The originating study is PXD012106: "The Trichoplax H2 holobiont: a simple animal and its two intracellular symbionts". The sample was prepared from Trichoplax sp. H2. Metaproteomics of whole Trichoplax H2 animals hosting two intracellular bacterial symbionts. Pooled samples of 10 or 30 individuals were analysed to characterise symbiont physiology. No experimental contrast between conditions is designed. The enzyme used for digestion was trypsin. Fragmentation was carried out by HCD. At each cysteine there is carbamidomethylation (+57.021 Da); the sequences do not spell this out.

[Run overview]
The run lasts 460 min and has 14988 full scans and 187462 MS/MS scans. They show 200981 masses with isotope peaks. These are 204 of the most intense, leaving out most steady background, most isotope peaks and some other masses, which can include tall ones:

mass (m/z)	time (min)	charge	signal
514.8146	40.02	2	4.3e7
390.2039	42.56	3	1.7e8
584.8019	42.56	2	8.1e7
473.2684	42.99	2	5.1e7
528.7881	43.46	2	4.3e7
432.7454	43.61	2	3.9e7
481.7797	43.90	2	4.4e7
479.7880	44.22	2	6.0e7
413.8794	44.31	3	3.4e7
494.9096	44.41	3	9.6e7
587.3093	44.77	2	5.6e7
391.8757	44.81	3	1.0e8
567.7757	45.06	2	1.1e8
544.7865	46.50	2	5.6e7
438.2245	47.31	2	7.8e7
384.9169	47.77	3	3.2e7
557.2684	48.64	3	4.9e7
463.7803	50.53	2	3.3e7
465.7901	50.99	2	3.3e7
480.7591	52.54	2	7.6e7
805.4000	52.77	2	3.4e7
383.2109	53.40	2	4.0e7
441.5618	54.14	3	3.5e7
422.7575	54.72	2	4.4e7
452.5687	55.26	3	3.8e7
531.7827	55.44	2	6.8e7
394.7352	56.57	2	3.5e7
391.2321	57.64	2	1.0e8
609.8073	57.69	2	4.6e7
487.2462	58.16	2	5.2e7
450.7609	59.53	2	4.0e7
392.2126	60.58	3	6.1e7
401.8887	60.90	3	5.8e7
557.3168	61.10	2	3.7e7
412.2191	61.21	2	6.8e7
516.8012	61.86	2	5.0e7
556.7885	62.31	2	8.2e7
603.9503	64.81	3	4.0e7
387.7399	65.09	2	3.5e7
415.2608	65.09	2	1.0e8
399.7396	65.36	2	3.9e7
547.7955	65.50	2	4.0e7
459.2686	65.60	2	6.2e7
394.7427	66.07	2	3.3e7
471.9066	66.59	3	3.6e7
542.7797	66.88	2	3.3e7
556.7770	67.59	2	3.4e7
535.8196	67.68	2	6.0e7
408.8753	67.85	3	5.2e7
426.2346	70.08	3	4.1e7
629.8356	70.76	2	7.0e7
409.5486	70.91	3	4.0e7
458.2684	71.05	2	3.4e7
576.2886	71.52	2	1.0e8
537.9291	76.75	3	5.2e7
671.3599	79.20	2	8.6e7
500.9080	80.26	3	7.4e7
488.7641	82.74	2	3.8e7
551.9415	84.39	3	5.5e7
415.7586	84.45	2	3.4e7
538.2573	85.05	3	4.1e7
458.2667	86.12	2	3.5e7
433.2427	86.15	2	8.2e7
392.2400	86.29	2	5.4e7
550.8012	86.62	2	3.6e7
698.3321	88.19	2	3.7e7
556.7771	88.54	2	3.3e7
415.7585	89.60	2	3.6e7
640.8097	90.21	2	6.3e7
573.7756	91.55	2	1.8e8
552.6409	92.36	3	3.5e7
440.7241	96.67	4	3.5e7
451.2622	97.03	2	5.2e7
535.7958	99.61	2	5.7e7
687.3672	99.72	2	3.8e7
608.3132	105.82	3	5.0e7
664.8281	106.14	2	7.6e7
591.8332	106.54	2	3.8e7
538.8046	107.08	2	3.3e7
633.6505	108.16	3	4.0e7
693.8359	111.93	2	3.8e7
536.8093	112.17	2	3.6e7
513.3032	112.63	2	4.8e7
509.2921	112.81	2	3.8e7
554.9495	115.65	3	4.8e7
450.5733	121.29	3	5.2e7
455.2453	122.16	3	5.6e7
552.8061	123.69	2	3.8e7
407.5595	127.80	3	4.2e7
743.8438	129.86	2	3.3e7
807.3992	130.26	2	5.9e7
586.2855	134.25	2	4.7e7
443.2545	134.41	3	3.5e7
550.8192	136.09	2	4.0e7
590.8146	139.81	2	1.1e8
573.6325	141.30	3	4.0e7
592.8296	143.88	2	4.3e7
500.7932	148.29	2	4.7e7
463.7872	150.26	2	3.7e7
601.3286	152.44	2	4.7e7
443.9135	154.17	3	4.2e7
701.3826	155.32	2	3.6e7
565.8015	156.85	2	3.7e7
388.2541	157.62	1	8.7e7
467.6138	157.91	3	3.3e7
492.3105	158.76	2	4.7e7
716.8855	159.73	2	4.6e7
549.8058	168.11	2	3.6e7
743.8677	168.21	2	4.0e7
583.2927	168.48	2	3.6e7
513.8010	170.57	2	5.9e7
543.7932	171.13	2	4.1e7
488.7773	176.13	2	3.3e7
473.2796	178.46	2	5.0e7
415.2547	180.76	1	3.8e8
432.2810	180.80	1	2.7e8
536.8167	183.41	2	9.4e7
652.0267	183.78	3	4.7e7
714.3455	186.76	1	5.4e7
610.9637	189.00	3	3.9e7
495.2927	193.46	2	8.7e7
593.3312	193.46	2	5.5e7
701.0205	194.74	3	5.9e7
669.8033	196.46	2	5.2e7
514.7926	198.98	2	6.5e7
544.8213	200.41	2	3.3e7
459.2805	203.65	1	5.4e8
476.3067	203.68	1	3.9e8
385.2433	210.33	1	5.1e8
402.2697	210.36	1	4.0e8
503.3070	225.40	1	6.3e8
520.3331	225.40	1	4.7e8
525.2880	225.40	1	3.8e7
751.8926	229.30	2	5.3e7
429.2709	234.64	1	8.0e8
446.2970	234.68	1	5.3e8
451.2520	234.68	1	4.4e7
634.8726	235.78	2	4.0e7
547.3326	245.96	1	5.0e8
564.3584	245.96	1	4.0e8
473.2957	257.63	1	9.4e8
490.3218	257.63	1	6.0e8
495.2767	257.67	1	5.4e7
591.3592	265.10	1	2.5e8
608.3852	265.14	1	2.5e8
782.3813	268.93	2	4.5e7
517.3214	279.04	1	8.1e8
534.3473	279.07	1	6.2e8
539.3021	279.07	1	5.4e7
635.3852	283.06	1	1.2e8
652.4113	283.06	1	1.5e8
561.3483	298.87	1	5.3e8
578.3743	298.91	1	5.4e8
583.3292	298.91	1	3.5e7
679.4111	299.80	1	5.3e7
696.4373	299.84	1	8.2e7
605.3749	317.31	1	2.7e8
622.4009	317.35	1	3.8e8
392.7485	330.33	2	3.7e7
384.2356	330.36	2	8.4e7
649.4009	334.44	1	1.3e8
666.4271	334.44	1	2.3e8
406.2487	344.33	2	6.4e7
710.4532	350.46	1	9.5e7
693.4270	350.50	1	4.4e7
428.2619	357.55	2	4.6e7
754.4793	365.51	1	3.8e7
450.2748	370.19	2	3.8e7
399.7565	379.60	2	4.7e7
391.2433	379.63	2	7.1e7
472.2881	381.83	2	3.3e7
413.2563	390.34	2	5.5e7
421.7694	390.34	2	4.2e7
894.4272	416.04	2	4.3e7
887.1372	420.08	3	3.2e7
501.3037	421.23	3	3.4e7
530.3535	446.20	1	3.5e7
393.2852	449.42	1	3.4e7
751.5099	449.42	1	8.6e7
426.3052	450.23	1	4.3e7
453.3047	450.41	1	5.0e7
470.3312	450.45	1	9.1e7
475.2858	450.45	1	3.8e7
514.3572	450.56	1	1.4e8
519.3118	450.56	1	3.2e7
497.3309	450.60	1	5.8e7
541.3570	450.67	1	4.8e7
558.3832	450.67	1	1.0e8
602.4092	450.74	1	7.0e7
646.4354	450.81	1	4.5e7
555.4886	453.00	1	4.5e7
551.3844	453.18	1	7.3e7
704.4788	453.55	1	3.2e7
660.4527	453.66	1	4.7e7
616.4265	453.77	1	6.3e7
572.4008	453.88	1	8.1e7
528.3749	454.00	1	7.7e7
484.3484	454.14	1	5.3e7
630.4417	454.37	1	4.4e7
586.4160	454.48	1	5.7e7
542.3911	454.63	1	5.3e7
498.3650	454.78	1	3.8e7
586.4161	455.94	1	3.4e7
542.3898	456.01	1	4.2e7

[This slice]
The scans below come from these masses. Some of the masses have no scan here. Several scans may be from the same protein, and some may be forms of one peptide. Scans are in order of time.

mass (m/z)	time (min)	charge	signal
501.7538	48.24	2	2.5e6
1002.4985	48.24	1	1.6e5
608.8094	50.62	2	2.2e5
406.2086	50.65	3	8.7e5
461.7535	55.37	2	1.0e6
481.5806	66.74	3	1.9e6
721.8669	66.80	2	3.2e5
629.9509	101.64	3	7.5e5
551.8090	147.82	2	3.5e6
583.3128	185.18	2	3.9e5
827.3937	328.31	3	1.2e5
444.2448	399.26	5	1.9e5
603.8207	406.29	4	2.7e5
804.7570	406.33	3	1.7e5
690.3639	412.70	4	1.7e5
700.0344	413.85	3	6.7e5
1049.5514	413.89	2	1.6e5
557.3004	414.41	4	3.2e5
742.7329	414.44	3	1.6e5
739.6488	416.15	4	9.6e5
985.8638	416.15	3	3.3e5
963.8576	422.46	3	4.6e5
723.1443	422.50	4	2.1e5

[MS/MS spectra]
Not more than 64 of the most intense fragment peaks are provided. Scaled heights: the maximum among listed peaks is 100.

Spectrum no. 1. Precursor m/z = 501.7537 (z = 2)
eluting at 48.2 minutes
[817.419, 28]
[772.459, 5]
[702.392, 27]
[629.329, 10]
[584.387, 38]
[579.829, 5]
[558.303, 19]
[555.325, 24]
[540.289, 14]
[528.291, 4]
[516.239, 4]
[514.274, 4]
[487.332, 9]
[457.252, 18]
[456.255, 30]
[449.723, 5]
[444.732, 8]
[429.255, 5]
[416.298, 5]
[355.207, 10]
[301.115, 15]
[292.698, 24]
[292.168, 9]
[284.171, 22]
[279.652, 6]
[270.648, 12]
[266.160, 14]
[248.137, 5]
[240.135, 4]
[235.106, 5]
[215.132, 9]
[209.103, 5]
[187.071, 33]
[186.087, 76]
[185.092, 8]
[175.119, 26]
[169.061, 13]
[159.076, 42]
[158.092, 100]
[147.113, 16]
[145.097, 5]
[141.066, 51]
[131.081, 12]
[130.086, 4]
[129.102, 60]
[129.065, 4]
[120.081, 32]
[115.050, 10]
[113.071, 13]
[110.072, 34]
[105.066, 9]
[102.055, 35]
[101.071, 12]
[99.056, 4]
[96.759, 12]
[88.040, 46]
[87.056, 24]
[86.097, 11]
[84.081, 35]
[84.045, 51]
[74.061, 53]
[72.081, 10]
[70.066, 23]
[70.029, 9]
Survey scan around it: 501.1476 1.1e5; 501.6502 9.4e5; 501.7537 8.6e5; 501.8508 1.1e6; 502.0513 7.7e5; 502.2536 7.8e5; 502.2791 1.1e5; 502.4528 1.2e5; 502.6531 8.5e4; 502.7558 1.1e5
Matches:
1. NADFVTAHK (confidence 0.99)
Protein: Prolyl 4-hydroxylase alpha subunit domain-containing protein (TRIADDRAFT_64015, B3RZJ9, Trichoplax adhaerens)
Fragment matches:
mz,ion
147.113,y1
284.171,y2
355.207,y3
456.255,y4
555.325,y5
702.392,y6
817.419,y7
444.732,y8^2
186.087,b2
301.115,b3
129.102,y1-18
130.086,y1-17
266.160,y2-18
169.061,b2-17
87.056,a1
158.092,a2
72.081,Imm-V
74.061,Imm-T
84.081,Imm-K-17
88.040,Imm-D
110.072,Imm-H
120.081,Imm-F

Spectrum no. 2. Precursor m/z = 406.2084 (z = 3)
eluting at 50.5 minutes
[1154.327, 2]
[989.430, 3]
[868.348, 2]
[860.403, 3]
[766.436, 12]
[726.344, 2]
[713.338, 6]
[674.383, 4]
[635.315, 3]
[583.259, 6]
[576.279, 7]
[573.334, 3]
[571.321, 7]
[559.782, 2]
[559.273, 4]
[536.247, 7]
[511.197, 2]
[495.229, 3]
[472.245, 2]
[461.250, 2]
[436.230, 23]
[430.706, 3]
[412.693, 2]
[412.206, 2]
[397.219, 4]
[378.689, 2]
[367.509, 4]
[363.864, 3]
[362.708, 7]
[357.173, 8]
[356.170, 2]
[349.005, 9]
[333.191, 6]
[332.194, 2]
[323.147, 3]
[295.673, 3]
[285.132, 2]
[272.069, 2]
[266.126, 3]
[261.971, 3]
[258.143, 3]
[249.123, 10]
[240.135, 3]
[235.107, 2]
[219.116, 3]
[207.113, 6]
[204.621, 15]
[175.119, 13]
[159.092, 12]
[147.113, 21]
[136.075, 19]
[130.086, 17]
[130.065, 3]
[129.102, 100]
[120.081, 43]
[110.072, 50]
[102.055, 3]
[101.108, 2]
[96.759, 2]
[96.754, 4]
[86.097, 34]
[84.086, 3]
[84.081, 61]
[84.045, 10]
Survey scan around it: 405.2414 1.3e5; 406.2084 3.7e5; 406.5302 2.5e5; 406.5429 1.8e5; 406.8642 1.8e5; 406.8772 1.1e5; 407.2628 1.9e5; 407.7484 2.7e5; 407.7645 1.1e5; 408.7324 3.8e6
Matches:
1. VKEFHDQWK (confidence 0.99)
Protein: Prolyl 4-hydroxylase alpha subunit domain-containing protein (TRIADDRAFT_64015, B3RZJ9, Trichoplax adhaerens)
Fragment matches:
mz,ion
147.113,y1
333.191,y2
461.250,y3
576.279,y4
713.338,y5
357.173,y5^2
860.403,y6
430.706,y6^2
495.229,y7^2
559.273,y8^2
378.689,b6^2
129.102,y1-18
130.086,y1-17
84.045,Imm-E-18
84.081,Imm-K-17
101.108,Imm-K
102.055,Imm-E
110.072,Imm-H
120.081,Imm-F
159.092,Imm-W

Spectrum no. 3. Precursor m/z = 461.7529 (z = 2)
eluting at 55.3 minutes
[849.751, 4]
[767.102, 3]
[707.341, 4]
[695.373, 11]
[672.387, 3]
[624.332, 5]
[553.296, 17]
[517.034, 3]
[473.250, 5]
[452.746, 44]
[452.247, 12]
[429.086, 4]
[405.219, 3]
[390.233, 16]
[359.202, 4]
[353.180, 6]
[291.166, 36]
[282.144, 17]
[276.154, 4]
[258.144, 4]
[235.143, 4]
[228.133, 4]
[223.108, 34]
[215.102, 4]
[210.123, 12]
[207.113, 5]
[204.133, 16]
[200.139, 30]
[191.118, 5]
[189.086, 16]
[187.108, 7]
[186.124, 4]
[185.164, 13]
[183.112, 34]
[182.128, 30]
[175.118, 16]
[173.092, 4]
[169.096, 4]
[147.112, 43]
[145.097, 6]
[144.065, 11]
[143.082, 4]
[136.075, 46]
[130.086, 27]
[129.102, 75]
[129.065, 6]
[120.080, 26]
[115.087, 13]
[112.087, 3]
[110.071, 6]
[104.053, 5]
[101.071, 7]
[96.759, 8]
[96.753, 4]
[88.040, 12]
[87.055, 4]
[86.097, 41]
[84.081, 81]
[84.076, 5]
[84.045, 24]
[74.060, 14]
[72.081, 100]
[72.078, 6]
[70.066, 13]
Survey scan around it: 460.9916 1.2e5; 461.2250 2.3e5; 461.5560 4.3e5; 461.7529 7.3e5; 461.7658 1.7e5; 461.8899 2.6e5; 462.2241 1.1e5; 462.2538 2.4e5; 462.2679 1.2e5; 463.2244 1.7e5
Matches:
1. QVAAYVSGK (confidence 0.99)
Protein: Prolyl 4-hydroxylase alpha subunit domain-containing protein (TRIADDRAFT_64015, B3RZJ9, Trichoplax adhaerens)
Fragment matches:
mz,ion
147.112,y1
204.133,y2
291.166,y3
390.233,y4
553.296,y5
624.332,y6
695.373,y7
228.133,b2
129.102,y1-18
130.086,y1-17
186.124,y2-18
187.108,y2-17
210.123,b2-18
282.144,b3-17
353.180,b4-17
101.071,a1
200.139,a2
452.746,p-18^2
115.087,internal-AA-28
143.082,internal-AA
72.081,Imm-V
84.045,Imm-Q-17
84.081,Imm-K-17
136.075,Imm-Y

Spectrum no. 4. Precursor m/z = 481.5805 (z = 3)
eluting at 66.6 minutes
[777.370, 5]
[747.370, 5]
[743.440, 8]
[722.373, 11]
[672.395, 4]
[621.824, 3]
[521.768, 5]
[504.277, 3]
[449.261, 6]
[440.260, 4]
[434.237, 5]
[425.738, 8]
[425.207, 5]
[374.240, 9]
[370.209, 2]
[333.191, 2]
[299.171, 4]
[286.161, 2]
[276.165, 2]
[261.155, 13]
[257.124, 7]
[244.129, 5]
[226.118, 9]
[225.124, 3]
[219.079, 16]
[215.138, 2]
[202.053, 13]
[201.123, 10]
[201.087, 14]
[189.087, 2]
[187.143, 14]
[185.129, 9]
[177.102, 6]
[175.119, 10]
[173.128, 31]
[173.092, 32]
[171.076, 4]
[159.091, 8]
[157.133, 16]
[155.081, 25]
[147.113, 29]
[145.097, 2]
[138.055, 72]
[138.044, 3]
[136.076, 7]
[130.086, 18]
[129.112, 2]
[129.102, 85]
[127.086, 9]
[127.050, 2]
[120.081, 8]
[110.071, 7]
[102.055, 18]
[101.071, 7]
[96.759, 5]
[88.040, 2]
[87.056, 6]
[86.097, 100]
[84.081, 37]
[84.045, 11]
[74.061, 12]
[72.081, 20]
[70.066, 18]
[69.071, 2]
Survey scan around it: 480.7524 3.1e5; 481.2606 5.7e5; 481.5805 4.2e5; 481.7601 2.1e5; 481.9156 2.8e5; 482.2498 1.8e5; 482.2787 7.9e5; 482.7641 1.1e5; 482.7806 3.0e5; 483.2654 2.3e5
Matches:
1. AETVDKDHITWK (confidence 0.90)
Protein: Prolyl 4-hydroxylase alpha subunit domain-containing protein (TRIADDRAFT_64015, B3RZJ9, Trichoplax adhaerens)
Fragment matches:
mz,ion
147.113,y1
74.061,y1^2
333.191,y2
434.237,y3
521.768,y8^2
621.824,y10^2
201.087,b2
129.102,y1-18
130.086,y1-17
173.092,a2
72.081,Imm-V
84.045,Imm-E-18
84.081,Imm-K-17
86.097,Imm-L/I
88.040,Imm-D
102.055,Imm-E
110.071,Imm-H
159.091,Imm-W

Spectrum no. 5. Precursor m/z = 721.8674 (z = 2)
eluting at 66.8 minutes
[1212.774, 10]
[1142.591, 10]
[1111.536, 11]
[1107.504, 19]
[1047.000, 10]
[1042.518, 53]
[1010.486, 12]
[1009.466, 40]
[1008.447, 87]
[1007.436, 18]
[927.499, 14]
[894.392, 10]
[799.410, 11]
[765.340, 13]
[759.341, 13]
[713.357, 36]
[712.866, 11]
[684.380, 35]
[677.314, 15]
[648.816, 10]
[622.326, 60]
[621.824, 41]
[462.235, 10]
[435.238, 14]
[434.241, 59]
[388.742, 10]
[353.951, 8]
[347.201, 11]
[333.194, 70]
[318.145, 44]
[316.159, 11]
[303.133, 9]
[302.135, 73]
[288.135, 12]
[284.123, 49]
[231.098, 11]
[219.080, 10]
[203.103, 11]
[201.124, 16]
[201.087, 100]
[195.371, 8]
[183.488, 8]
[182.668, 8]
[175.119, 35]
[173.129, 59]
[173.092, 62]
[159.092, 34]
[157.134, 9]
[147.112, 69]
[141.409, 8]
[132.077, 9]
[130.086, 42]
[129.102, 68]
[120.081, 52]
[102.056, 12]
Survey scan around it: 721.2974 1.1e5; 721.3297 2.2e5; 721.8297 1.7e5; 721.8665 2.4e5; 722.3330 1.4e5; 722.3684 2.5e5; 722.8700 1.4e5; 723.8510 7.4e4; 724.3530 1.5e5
Same neutral mass as scan 4, in a different charge state and at about the same time. The peaks in common include that scan's b2, y1, y2, y3 and y10^2.
Matches:
1. AETVDKDHITWK (confidence 0.99)
Protein: Prolyl 4-hydroxylase alpha subunit domain-containing protein (TRIADDRAFT_64015, B3RZJ9, Trichoplax adhaerens)
Fragment matches:
mz,ion
147.112,y1
333.194,y2
434.241,y3
684.380,y5
799.410,y6
927.499,y7
1042.518,y8
621.824,y10^2
201.087,b2
302.135,b3
759.341,b7
648.816,b11^2
129.102,y1-18
130.086,y1-17
316.159,y2-17
284.123,b3-18
173.092,a2
712.866,p-18^2
713.357,p-17^2
173.129,internal-TV-28
201.124,internal-TV
203.103,internal-ET-28
231.098,internal-ET
288.135,internal-TW
102.056,Imm-E
159.092,Imm-W
622.326,y10^2 M+1

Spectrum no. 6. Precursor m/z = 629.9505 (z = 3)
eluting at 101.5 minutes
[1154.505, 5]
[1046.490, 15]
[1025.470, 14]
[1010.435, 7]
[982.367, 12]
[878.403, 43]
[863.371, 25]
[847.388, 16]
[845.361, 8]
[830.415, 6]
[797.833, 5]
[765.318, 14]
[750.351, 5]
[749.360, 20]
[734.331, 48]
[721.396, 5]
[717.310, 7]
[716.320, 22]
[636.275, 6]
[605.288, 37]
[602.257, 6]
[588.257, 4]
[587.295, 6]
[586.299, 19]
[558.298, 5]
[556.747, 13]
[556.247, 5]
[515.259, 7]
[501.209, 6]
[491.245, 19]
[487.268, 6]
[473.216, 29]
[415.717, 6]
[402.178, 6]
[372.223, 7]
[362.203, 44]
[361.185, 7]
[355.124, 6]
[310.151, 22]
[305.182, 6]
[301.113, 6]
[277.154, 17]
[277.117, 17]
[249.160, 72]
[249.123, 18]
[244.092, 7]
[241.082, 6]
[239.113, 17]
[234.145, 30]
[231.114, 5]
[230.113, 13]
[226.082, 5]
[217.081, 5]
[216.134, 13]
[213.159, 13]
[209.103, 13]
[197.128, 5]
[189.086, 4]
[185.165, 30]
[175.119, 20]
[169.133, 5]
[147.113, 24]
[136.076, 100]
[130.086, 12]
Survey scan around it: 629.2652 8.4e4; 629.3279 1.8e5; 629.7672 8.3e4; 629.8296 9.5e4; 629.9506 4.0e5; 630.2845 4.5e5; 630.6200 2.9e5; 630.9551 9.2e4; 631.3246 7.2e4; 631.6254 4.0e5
Matches:
1. IYTHAYEFEENEGASK (confidence 0.99)
Protein: Prolyl 4-hydroxylase alpha subunit domain-containing protein (TRIADDRAFT_64015, B3RZJ9, Trichoplax adhaerens)
Fragment matches:
mz,ion
147.113,y1
234.145,y2
305.182,y3
362.203,y4
491.245,y5
605.288,y6
734.331,y7
863.371,y8
1010.435,y9
277.154,b2
515.259,b4
586.299,b5
749.360,b6
878.403,b7
1025.470,b8
1154.505,b9
130.086,y1-17
216.134,y2-18
588.257,y6-17
716.320,y7-18
717.310,y7-17
845.361,y8-18
797.833,y14-17^2
249.160,a2
487.268,a4
209.103,internal-HA
226.082,internal-EN-18
239.113,internal-TH
244.092,internal-EN
249.123,internal-EF-28
277.117,internal-EF
301.113,internal-NEG
310.151,internal-THA
402.178,internal-YTH
473.216,internal-YTHA
501.209,internal-HAYE
136.076,Imm-Y

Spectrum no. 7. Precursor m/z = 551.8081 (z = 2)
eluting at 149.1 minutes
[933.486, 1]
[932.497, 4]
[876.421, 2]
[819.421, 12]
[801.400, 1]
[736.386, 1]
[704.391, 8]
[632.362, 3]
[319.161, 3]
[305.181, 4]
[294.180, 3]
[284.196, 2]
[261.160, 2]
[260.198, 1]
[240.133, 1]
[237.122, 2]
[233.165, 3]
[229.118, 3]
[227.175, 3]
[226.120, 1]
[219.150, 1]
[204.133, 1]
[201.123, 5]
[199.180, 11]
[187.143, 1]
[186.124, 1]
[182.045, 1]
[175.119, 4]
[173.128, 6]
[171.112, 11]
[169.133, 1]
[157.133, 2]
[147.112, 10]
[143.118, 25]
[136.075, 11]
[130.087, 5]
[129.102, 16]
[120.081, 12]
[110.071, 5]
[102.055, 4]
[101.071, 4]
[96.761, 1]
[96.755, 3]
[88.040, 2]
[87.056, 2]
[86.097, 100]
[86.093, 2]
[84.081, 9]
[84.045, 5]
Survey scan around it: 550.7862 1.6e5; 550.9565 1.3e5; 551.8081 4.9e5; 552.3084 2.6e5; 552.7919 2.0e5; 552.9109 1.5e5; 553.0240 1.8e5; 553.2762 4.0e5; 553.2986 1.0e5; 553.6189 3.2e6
Matches:
1. GLIDGTLQSAK (confidence 0.99)
Protein: Prolyl 4-hydroxylase alpha subunit domain-containing protein (TRIADDRAFT_64015, B3RZJ9, Trichoplax adhaerens)
Fragment matches:
mz,ion
147.112,y1
305.181,y3
704.391,y7
819.421,y8
932.497,y9
171.112,b2
284.196,b3
129.102,y1-18
130.087,y1-17
201.123,y2-17
143.118,a2
199.180,internal-LI-28
227.175,internal-LI
229.118,internal-ID
84.045,Imm-Q-17
84.081,Imm-K-17
86.097,Imm-L/I
88.040,Imm-D
101.071,Imm-Q

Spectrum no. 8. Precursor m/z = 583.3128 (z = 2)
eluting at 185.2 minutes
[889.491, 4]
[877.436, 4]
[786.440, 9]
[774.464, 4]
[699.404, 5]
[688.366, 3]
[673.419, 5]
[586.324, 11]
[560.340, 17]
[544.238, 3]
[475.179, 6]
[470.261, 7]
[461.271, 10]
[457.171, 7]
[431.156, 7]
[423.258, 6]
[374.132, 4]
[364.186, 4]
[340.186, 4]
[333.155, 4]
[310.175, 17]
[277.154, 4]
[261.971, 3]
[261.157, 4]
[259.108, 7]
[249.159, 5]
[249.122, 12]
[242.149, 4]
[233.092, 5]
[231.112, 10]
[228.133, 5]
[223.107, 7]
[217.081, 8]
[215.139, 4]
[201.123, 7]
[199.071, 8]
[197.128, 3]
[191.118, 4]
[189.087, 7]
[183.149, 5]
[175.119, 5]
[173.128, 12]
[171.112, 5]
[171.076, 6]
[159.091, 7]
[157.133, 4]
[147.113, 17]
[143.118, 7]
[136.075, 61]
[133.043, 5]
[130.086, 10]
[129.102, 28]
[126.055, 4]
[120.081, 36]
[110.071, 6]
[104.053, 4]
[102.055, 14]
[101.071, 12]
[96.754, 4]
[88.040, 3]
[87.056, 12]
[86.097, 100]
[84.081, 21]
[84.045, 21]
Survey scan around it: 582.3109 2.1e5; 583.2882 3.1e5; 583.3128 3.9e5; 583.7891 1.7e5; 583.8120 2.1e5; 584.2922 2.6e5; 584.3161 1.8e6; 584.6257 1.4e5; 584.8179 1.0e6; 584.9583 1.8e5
Matches:
1. EFDTIVSNIK (confidence 0.90)
Protein: Prolyl 4-hydroxylase alpha subunit domain-containing protein (TRIADDRAFT_64015, B3RZJ9, Trichoplax adhaerens)
Fragment matches:
mz,ion
147.113,y1
461.271,y4
560.340,y5
673.419,y6
774.464,y7
889.491,y8
129.102,y1-18
130.086,y1-17
259.108,b2-18
374.132,b3-18
475.179,b4-18
102.055,a1
249.122,a2
84.045,Imm-E-18
84.081,Imm-K-17
86.097,Imm-L/I
87.056,Imm-N
88.040,Imm-D
120.081,Imm-F

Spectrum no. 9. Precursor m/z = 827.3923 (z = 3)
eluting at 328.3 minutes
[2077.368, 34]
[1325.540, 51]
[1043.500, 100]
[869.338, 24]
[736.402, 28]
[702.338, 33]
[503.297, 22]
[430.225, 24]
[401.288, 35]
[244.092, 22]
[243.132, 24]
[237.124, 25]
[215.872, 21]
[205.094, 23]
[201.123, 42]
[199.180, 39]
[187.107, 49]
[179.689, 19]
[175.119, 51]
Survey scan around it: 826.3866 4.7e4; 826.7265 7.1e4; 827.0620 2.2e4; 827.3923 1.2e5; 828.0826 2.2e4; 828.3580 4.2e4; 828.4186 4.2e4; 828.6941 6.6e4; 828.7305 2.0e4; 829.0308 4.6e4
Matches: none found

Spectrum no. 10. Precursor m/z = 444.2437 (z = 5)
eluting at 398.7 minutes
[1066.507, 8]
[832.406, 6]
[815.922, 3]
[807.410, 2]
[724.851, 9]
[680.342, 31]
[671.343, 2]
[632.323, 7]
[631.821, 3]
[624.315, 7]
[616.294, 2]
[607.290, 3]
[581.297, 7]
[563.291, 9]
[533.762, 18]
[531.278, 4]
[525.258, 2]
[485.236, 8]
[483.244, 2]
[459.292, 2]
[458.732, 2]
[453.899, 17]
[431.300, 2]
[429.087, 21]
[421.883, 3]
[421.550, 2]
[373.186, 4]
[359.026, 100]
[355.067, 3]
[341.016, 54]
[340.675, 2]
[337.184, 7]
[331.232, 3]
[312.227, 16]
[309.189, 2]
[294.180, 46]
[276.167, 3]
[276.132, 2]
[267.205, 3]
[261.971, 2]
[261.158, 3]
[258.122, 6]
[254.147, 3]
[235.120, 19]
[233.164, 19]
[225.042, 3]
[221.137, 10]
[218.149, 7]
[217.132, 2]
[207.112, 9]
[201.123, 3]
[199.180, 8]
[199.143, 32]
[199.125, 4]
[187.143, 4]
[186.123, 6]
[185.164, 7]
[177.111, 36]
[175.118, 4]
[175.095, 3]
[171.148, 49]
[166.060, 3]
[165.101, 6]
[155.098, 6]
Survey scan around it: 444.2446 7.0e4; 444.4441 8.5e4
Matches:
1. VVIFQGTIPHSARPPAHDFK (confidence 0.90)
Protein: Prolyl 4-hydroxylase alpha subunit domain-containing protein (TRIADDRAFT_64015, B3RZJ9, Trichoplax adhaerens)
Fragment matches:
mz,ion
294.180,y2
563.291,y10^2
631.821,y11^2
421.550,y11^3
680.342,y12^2
453.899,y12^3
815.922,y15^2
199.143,b2
312.227,b3
459.292,b4
276.167,y2-18
671.343,y12-18^2
807.410,y15-17^2
171.148,a2
431.300,a4
421.883,y11^3 M+1

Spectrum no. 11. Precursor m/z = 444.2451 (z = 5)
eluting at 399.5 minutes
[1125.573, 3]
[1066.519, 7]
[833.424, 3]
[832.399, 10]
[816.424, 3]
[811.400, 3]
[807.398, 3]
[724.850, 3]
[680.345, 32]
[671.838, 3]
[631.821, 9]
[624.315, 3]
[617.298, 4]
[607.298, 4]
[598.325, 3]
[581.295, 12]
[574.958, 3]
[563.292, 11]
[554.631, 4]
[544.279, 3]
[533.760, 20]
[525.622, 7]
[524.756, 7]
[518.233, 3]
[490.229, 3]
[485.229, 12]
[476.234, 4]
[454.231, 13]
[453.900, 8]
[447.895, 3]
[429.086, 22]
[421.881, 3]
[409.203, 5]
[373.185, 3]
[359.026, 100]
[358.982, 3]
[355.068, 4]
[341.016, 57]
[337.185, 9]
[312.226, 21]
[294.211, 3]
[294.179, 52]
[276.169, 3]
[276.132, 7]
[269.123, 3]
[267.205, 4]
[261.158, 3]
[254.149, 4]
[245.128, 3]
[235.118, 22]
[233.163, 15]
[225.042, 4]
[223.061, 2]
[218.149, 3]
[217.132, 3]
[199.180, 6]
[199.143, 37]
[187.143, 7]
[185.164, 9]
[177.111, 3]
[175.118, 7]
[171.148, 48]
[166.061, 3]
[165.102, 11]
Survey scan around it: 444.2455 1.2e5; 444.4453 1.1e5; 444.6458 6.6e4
Same precursor as scan 10. The peaks in common include scan 10's b2, b3, y2, y10^2, y11^2, y12^2 and y12^3.
Matches:
1. VVIFQGTIPHSARPPAHDFK (confidence 0.99)
Protein: Prolyl 4-hydroxylase alpha subunit domain-containing protein (TRIADDRAFT_64015, B3RZJ9, Trichoplax adhaerens)
Fragment matches:
mz,ion
294.179,y2
409.203,y3
617.298,y5
811.400,y7
1125.573,y10
563.292,y10^2
631.821,y11^2
680.345,y12^2
453.900,y12^3
544.279,y15^3
199.143,b2
312.226,b3
276.169,y2-18
671.838,y12-17^2
807.398,y15-17^2
294.211,b3-18
171.148,a2
518.233,internal-PPAHD
454.231,y12^3 M+1

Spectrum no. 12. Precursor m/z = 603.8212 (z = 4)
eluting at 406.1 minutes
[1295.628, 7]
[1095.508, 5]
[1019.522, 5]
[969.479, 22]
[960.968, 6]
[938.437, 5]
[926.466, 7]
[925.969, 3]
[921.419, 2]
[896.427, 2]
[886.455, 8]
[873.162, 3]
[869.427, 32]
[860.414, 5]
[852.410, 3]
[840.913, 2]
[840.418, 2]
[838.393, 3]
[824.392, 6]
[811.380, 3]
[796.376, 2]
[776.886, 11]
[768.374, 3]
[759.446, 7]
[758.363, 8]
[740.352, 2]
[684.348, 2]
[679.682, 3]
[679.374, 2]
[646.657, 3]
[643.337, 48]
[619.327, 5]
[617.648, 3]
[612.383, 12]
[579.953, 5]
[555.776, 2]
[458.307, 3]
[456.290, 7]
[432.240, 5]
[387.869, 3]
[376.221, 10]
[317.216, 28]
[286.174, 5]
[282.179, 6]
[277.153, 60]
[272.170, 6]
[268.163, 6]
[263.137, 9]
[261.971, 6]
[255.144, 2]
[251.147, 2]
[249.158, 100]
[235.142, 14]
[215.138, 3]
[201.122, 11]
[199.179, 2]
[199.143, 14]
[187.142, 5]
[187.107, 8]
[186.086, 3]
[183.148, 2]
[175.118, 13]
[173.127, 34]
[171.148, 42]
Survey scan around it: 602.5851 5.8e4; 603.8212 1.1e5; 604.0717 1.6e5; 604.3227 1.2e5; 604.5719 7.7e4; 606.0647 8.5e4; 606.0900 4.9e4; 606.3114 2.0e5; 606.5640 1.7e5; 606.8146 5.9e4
Matches:
1. LYVVSLGQWEHTLKDPNDGIK (confidence 0.99)
Protein: Prolyl 4-hydroxylase alpha subunit domain-containing protein (TRIADDRAFT_64015, B3RZJ9, Trichoplax adhaerens)
Fragment matches:
mz,ion
317.216,y3
432.240,y4
643.337,y6
758.363,y7
886.455,y8
619.327,y11^2
776.886,y13^2
840.913,y14^2
869.427,y15^2
579.953,y15^3
925.969,y16^2
617.648,y16^3
969.479,y17^2
646.657,y17^3
679.682,y18^3
277.153,b2
376.221,b3
740.352,y7-18
768.374,y13-17^2
860.414,y15-18^2
960.968,y17-17^2
1295.628,b11-17
249.158,a2
171.148,internal-VV-28
173.127,internal-SL-28
186.086,internal-GQ
187.107,internal-VS
187.142,internal-TL-28
199.143,internal-VV
201.122,internal-SL
215.138,internal-TL
235.142,internal-YV-28
263.137,internal-YV
268.163,internal-VVS-18
286.174,internal-VVS

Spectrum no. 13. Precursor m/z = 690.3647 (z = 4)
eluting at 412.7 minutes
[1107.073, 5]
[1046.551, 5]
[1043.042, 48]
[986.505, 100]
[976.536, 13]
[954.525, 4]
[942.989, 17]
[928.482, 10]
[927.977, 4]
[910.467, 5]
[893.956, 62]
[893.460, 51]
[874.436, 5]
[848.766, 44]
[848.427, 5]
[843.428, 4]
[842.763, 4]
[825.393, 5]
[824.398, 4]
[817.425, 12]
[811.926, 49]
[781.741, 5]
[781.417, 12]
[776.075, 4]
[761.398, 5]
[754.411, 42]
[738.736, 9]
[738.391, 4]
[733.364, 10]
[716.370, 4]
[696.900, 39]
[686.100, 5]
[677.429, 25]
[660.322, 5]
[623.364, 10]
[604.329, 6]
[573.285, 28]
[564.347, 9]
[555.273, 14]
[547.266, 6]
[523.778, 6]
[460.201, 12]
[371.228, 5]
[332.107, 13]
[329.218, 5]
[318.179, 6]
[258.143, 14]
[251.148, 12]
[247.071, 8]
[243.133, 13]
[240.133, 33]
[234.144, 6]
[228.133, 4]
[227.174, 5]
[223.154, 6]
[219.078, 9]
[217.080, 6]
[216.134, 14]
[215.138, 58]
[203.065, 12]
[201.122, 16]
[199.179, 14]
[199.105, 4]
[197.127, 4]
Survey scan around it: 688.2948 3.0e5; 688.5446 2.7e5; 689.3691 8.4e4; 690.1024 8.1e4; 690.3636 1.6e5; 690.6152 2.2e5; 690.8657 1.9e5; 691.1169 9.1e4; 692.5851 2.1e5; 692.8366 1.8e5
Matches:
1. TLSDEKISVYDDFLRPSDIYLLR (confidence 0.99)
Protein: Prolyl 4-hydroxylase alpha subunit domain-containing protein (TRIADDRAFT_64015, B3RZJ9, Trichoplax adhaerens)
Fragment matches:
mz,ion
564.347,y4
677.429,y5
976.536,y8
623.364,y10^2
696.900,y11^2
754.411,y12^2
811.926,y13^2
893.460,y14^2
942.989,y15^2
986.505,y16^2
1043.042,y17^2
738.391,y18^3
781.417,y19^3
848.766,y21^3
215.138,b2
874.436,b8
197.127,b2-18
686.100,p-17^4
199.179,internal-LL-28
201.122,internal-LS
203.065,internal-SD
227.174,internal-LL
240.133,internal-EK-18
258.143,internal-EK
329.218,internal-KIS
332.107,internal-SDE
371.228,internal-EKI
460.201,internal-SDEK
893.956,y14^2 M+1

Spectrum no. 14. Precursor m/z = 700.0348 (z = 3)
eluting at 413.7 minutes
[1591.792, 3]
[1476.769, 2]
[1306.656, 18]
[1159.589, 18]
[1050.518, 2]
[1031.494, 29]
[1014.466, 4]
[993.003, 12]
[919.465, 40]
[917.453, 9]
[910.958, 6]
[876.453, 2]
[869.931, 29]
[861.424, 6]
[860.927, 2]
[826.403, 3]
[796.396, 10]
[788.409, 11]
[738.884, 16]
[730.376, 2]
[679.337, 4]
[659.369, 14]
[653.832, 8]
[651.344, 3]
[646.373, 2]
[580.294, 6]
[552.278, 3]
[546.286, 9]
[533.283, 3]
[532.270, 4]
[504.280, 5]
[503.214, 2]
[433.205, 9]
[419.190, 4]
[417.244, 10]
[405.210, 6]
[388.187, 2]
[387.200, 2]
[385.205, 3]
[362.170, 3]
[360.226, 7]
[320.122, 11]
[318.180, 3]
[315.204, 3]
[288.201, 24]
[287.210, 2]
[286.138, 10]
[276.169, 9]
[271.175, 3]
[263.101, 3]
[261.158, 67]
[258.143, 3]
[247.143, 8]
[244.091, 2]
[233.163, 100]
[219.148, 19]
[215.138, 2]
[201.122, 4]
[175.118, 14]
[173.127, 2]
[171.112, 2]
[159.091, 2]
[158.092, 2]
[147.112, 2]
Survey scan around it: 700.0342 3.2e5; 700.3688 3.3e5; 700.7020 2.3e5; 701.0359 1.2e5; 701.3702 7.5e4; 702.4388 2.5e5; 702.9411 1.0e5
Matches:
1. IFVFDGLFKNEELEELR (confidence 0.99)
Protein: Prolyl 4-hydroxylase alpha subunit domain-containing protein (TRIADDRAFT_64015, B3RZJ9, Trichoplax adhaerens)
Fragment matches:
mz,ion
175.118,y1
288.201,y2
417.244,y3
546.286,y4
659.369,y5
788.409,y6
917.453,y7
1031.494,y8
1159.589,y9
580.294,y9^2
1306.656,y10
653.832,y10^2
1476.769,y12
738.884,y12^2
1591.792,y13
796.396,y13^2
869.931,y14^2
919.465,y15^2
993.003,y16^2
261.158,b2
360.226,b3
679.337,b6
158.092,y1-17
271.175,y2-17
1014.466,y8-17
730.376,y12-17^2
860.927,y14-18^2
861.424,y14-17^2
910.958,y15-17^2
233.163,a2
651.344,a6
171.112,internal-GL
219.148,internal-FV-28
244.091,internal-NE
247.143,internal-FV
263.101,internal-FD
276.169,internal-FK
286.138,internal-DGL
318.180,internal-GLF
320.122,internal-FDG
362.170,internal-VFD
419.190,internal-VFDG
433.205,internal-FDGL

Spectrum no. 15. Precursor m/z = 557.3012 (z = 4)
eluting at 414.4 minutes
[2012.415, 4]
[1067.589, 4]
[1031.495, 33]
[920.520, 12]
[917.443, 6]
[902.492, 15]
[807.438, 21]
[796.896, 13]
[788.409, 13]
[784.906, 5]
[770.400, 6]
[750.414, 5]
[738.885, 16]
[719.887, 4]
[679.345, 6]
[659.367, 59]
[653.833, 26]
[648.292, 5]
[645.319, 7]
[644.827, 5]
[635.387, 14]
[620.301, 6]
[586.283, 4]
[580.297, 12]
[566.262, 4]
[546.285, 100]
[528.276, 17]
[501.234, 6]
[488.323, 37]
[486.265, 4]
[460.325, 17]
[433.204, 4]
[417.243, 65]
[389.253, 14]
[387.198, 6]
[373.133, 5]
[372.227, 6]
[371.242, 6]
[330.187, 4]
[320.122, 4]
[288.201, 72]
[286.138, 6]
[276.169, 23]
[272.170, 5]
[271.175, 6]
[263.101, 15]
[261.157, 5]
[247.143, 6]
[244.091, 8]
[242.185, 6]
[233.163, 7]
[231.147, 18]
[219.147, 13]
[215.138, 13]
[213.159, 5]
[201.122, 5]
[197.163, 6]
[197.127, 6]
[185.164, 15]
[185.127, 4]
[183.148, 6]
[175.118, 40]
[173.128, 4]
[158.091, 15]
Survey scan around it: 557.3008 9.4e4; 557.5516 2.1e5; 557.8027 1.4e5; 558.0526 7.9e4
Against scan 14, the neutral mass is about 128.09 Da heavier. Recurring here: scan 14's y4, y5, y6, y7, y8, y9^2, y10^2 and y12^2. Shifted by that mass: that scan's b2 to 389.253 (b3 here), b3 to 488.323 (b4 here), b6 to 807.438 (b7 here).
Matches:
1. KIFVFDGLFKNEELEELR (confidence 0.99)
Protein: Prolyl 4-hydroxylase alpha subunit domain-containing protein (TRIADDRAFT_64015, B3RZJ9, Trichoplax adhaerens)
Fragment matches:
mz,ion
175.118,y1
288.201,y2
417.243,y3
546.285,y4
659.367,y5
330.187,y5^2
788.409,y6
917.443,y7
1031.495,y8
580.297,y9^2
387.198,y9^3
653.833,y10^2
738.885,y12^2
242.185,b2
389.253,b3
488.323,b4
635.387,b5
750.414,b6
807.438,b7
920.520,b8
1067.589,b9
719.887,b12^2
158.091,y1-17
271.175,y2-17
528.276,y4-18
770.400,y6-18
644.827,y10-18^2
645.319,y10-17^2
371.242,b3-18
372.227,b3-17
460.325,a4
219.147,internal-FV-28
233.163,internal-IF-28
244.091,internal-NE
247.143,internal-FV
261.157,internal-IF
263.101,internal-FD
276.169,internal-FK
286.138,internal-DGL
320.122,internal-FDG
373.133,internal-NEE
433.204,internal-FDGL

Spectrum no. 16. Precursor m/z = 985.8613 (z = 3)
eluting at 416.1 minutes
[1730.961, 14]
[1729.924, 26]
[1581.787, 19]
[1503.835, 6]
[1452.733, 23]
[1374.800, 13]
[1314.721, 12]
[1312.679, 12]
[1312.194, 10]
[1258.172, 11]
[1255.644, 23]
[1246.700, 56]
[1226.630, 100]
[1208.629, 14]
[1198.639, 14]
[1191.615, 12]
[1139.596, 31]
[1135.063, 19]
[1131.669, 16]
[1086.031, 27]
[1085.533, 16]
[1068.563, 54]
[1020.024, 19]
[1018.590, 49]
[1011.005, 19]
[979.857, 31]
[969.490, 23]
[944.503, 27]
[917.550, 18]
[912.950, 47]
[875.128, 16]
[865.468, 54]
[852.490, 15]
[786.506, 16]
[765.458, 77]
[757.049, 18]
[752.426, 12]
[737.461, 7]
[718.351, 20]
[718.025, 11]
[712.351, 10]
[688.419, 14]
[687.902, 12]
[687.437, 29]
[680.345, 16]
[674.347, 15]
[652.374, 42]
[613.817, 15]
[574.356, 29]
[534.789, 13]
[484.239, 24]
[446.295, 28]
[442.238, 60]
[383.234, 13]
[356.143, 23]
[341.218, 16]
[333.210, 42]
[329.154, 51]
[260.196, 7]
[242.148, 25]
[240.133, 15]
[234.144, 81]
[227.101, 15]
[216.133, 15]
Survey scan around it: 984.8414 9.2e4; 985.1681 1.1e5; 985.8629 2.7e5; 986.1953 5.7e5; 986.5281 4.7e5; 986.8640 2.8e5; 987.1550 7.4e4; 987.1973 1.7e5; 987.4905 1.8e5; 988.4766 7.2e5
Matches:
1. RGDIPLISTDASPEEKDITMVIQLVSK (confidence 0.99)
Protein: Prolyl 4-hydroxylase alpha subunit domain-containing protein (TRIADDRAFT_64015, B3RZJ9, Trichoplax adhaerens)
Fragment matches:
mz,ion
234.144,y2
333.210,y3
446.295,y4
574.356,y5
687.437,y6
786.506,y7
917.550,y8
1018.590,y9
1131.669,y10
1246.700,y11
1374.800,y12
687.902,y12^2
1503.835,y13
752.426,y13^2
1729.924,y15
865.468,y15^2
944.503,y17^2
329.154,b3
442.238,b4
652.374,b6
765.458,b7
383.234,b7^2
852.490,b8
1068.563,b10
534.789,b10^2
1139.596,b11
1226.630,b12
613.817,b12^2
1452.733,b14
1581.787,b15
912.950,b17^2
969.490,b18^2
1020.024,b19^2
1085.533,b20^2
1135.063,b21^2
1191.615,b22^2
1255.644,b23^2
1312.194,b24^2
216.133,y2-18
1208.629,b12-18
718.351,b14-17^2
1011.005,b19-18^2
737.461,a7
1198.639,a12
979.857,p-18^3
227.101,internal-PE
242.148,internal-IQ
341.218,internal-VIQ
356.143,internal-PEE
484.239,internal-PEEK
712.351,internal-PEEKDI
1086.031,b20^2 M+1

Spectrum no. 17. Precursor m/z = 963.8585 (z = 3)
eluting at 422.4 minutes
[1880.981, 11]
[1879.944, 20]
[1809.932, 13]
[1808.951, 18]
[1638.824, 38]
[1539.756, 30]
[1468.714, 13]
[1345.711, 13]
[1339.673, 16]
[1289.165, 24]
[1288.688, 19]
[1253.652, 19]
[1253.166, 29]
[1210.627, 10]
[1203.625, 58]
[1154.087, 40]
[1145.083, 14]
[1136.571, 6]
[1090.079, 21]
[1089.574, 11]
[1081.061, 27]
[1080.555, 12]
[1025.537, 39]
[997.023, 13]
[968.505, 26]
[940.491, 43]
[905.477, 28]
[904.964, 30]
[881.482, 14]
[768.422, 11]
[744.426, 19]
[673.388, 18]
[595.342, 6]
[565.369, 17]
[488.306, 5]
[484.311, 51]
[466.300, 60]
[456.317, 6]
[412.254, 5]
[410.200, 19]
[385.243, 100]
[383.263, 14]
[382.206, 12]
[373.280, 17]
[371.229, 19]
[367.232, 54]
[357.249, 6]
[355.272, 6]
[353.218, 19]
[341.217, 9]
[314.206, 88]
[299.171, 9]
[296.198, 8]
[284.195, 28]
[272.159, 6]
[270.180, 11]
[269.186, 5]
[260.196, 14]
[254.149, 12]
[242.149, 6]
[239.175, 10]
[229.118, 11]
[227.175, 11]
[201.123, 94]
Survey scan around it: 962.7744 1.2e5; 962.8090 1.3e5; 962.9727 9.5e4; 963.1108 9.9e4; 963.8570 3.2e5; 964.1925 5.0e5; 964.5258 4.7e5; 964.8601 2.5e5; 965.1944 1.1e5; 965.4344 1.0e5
Matches:
1. TVLAVVEQGIAGIVAEEELSHAGQDILK (confidence 0.99)
Protein: Uncharacterized protein (TRIADDRAFT_57133, B3S0Q2, Trichoplax adhaerens)
Fragment matches:
mz,ion
260.196,y2
373.280,y3
488.306,y4
673.388,y6
744.426,y7
881.482,y8
968.505,y9
1210.627,y11
1339.673,y12
1468.714,y13
1539.756,y14
1638.824,y15
904.964,y17^2
1879.944,y18
940.491,y18^2
997.023,y19^2
1025.537,y20^2
1089.574,y21^2
1154.087,y22^2
1203.625,y23^2
1253.166,y24^2
1288.688,y25^2
201.123,b2
314.206,b3
385.243,b4
484.311,b5
1808.951,b18
355.272,y3-18
1080.555,y21-18^2
1081.061,y21-17^2
1145.083,y22-18^2
296.198,b3-18
367.232,b4-18
466.300,b5-18
565.369,b6-18
357.249,a4
456.317,a5
227.175,internal-IL
229.118,internal-VE
242.149,internal-GIA
270.180,internal-AVV
284.195,internal-VLA
299.171,internal-QGI
341.217,internal-AGIV
383.263,internal-VLAV
1090.079,y21^2 M+1

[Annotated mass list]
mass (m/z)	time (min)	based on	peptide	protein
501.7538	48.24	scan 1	NADFVTAHK	Prolyl 4-hydroxylase alpha subunit domain-containing protein (B3RZJ9)
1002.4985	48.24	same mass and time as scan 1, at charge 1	NADFVTAHK	Prolyl 4-hydroxylase alpha subunit domain-containing protein (B3RZJ9)
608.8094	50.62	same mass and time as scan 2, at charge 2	VKEFHDQWK	Prolyl 4-hydroxylase alpha subunit domain-containing protein (B3RZJ9)
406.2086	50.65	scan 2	VKEFHDQWK	Prolyl 4-hydroxylase alpha subunit domain-containing protein (B3RZJ9)
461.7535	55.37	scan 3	QVAAYVSGK	Prolyl 4-hydroxylase alpha subunit domain-containing protein (B3RZJ9)
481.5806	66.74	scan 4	AETVDKDHITWK	Prolyl 4-hydroxylase alpha subunit domain-containing protein (B3RZJ9)
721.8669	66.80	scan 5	AETVDKDHITWK	Prolyl 4-hydroxylase alpha subunit domain-containing protein (B3RZJ9)
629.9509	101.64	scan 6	IYTHAYEFEENEGASK	Prolyl 4-hydroxylase alpha subunit domain-containing protein (B3RZJ9)
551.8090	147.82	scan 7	GLIDGTLQSAK	Prolyl 4-hydroxylase alpha subunit domain-containing protein (B3RZJ9)
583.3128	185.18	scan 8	EFDTIVSNIK	Prolyl 4-hydroxylase alpha subunit domain-containing protein (B3RZJ9)
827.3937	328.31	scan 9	not assigned	-
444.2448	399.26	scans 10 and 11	VVIFQGTIPHSARPPAHDFK	Prolyl 4-hydroxylase alpha subunit domain-containing protein (B3RZJ9)
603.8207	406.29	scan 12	LYVVSLGQWEHTLKDPNDGIK	Prolyl 4-hydroxylase alpha subunit domain-containing protein (B3RZJ9)
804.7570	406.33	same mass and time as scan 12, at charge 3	LYVVSLGQWEHTLKDPNDGIK	Prolyl 4-hydroxylase alpha subunit domain-containing protein (B3RZJ9)
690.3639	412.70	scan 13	TLSDEKISVYDDFLRPSDIYLLR	Prolyl 4-hydroxylase alpha subunit domain-containing protein (B3RZJ9)
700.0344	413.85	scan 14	IFVFDGLFKNEELEELR	Prolyl 4-hydroxylase alpha subunit domain-containing protein (B3RZJ9)
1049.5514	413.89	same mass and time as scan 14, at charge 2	IFVFDGLFKNEELEELR	Prolyl 4-hydroxylase alpha subunit domain-containing protein (B3RZJ9)
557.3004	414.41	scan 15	KIFVFDGLFKNEELEELR	Prolyl 4-hydroxylase alpha subunit domain-containing protein (B3RZJ9)
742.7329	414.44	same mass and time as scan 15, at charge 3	KIFVFDGLFKNEELEELR	Prolyl 4-hydroxylase alpha subunit domain-containing protein (B3RZJ9)
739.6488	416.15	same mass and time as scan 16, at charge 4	RGDIPLISTDASPEEKDITMVIQLVSK	Prolyl 4-hydroxylase alpha subunit domain-containing protein (B3RZJ9)
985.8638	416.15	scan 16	RGDIPLISTDASPEEKDITMVIQLVSK	Prolyl 4-hydroxylase alpha subunit domain-containing protein (B3RZJ9)
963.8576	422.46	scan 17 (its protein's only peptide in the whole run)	TVLAVVEQGIAGIVAEEELSHAGQDILK	Uncharacterized protein (B3S0Q2) (rests on one peptide)
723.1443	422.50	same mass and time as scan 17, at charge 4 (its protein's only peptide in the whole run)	TVLAVVEQGIAGIVAEEELSHAGQDILK	Uncharacterized protein (B3S0Q2) (rests on one peptide)

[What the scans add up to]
- Scans 1, 2, 3, 4, 5, 6, 7, 8, 10, 11, 12, 13, 14, 15 and 16: 13 peptides of Prolyl 4-hydroxylase alpha subunit domain-containing protein (TRIADDRAFT_64015, B3RZJ9, Trichoplax adhaerens). These scans cover residues 63-118, 162-188, 253-261, 272-280, 304-321, 364-372, 445-464, 495-505, 586-601 and 606-615 of its 650 residues.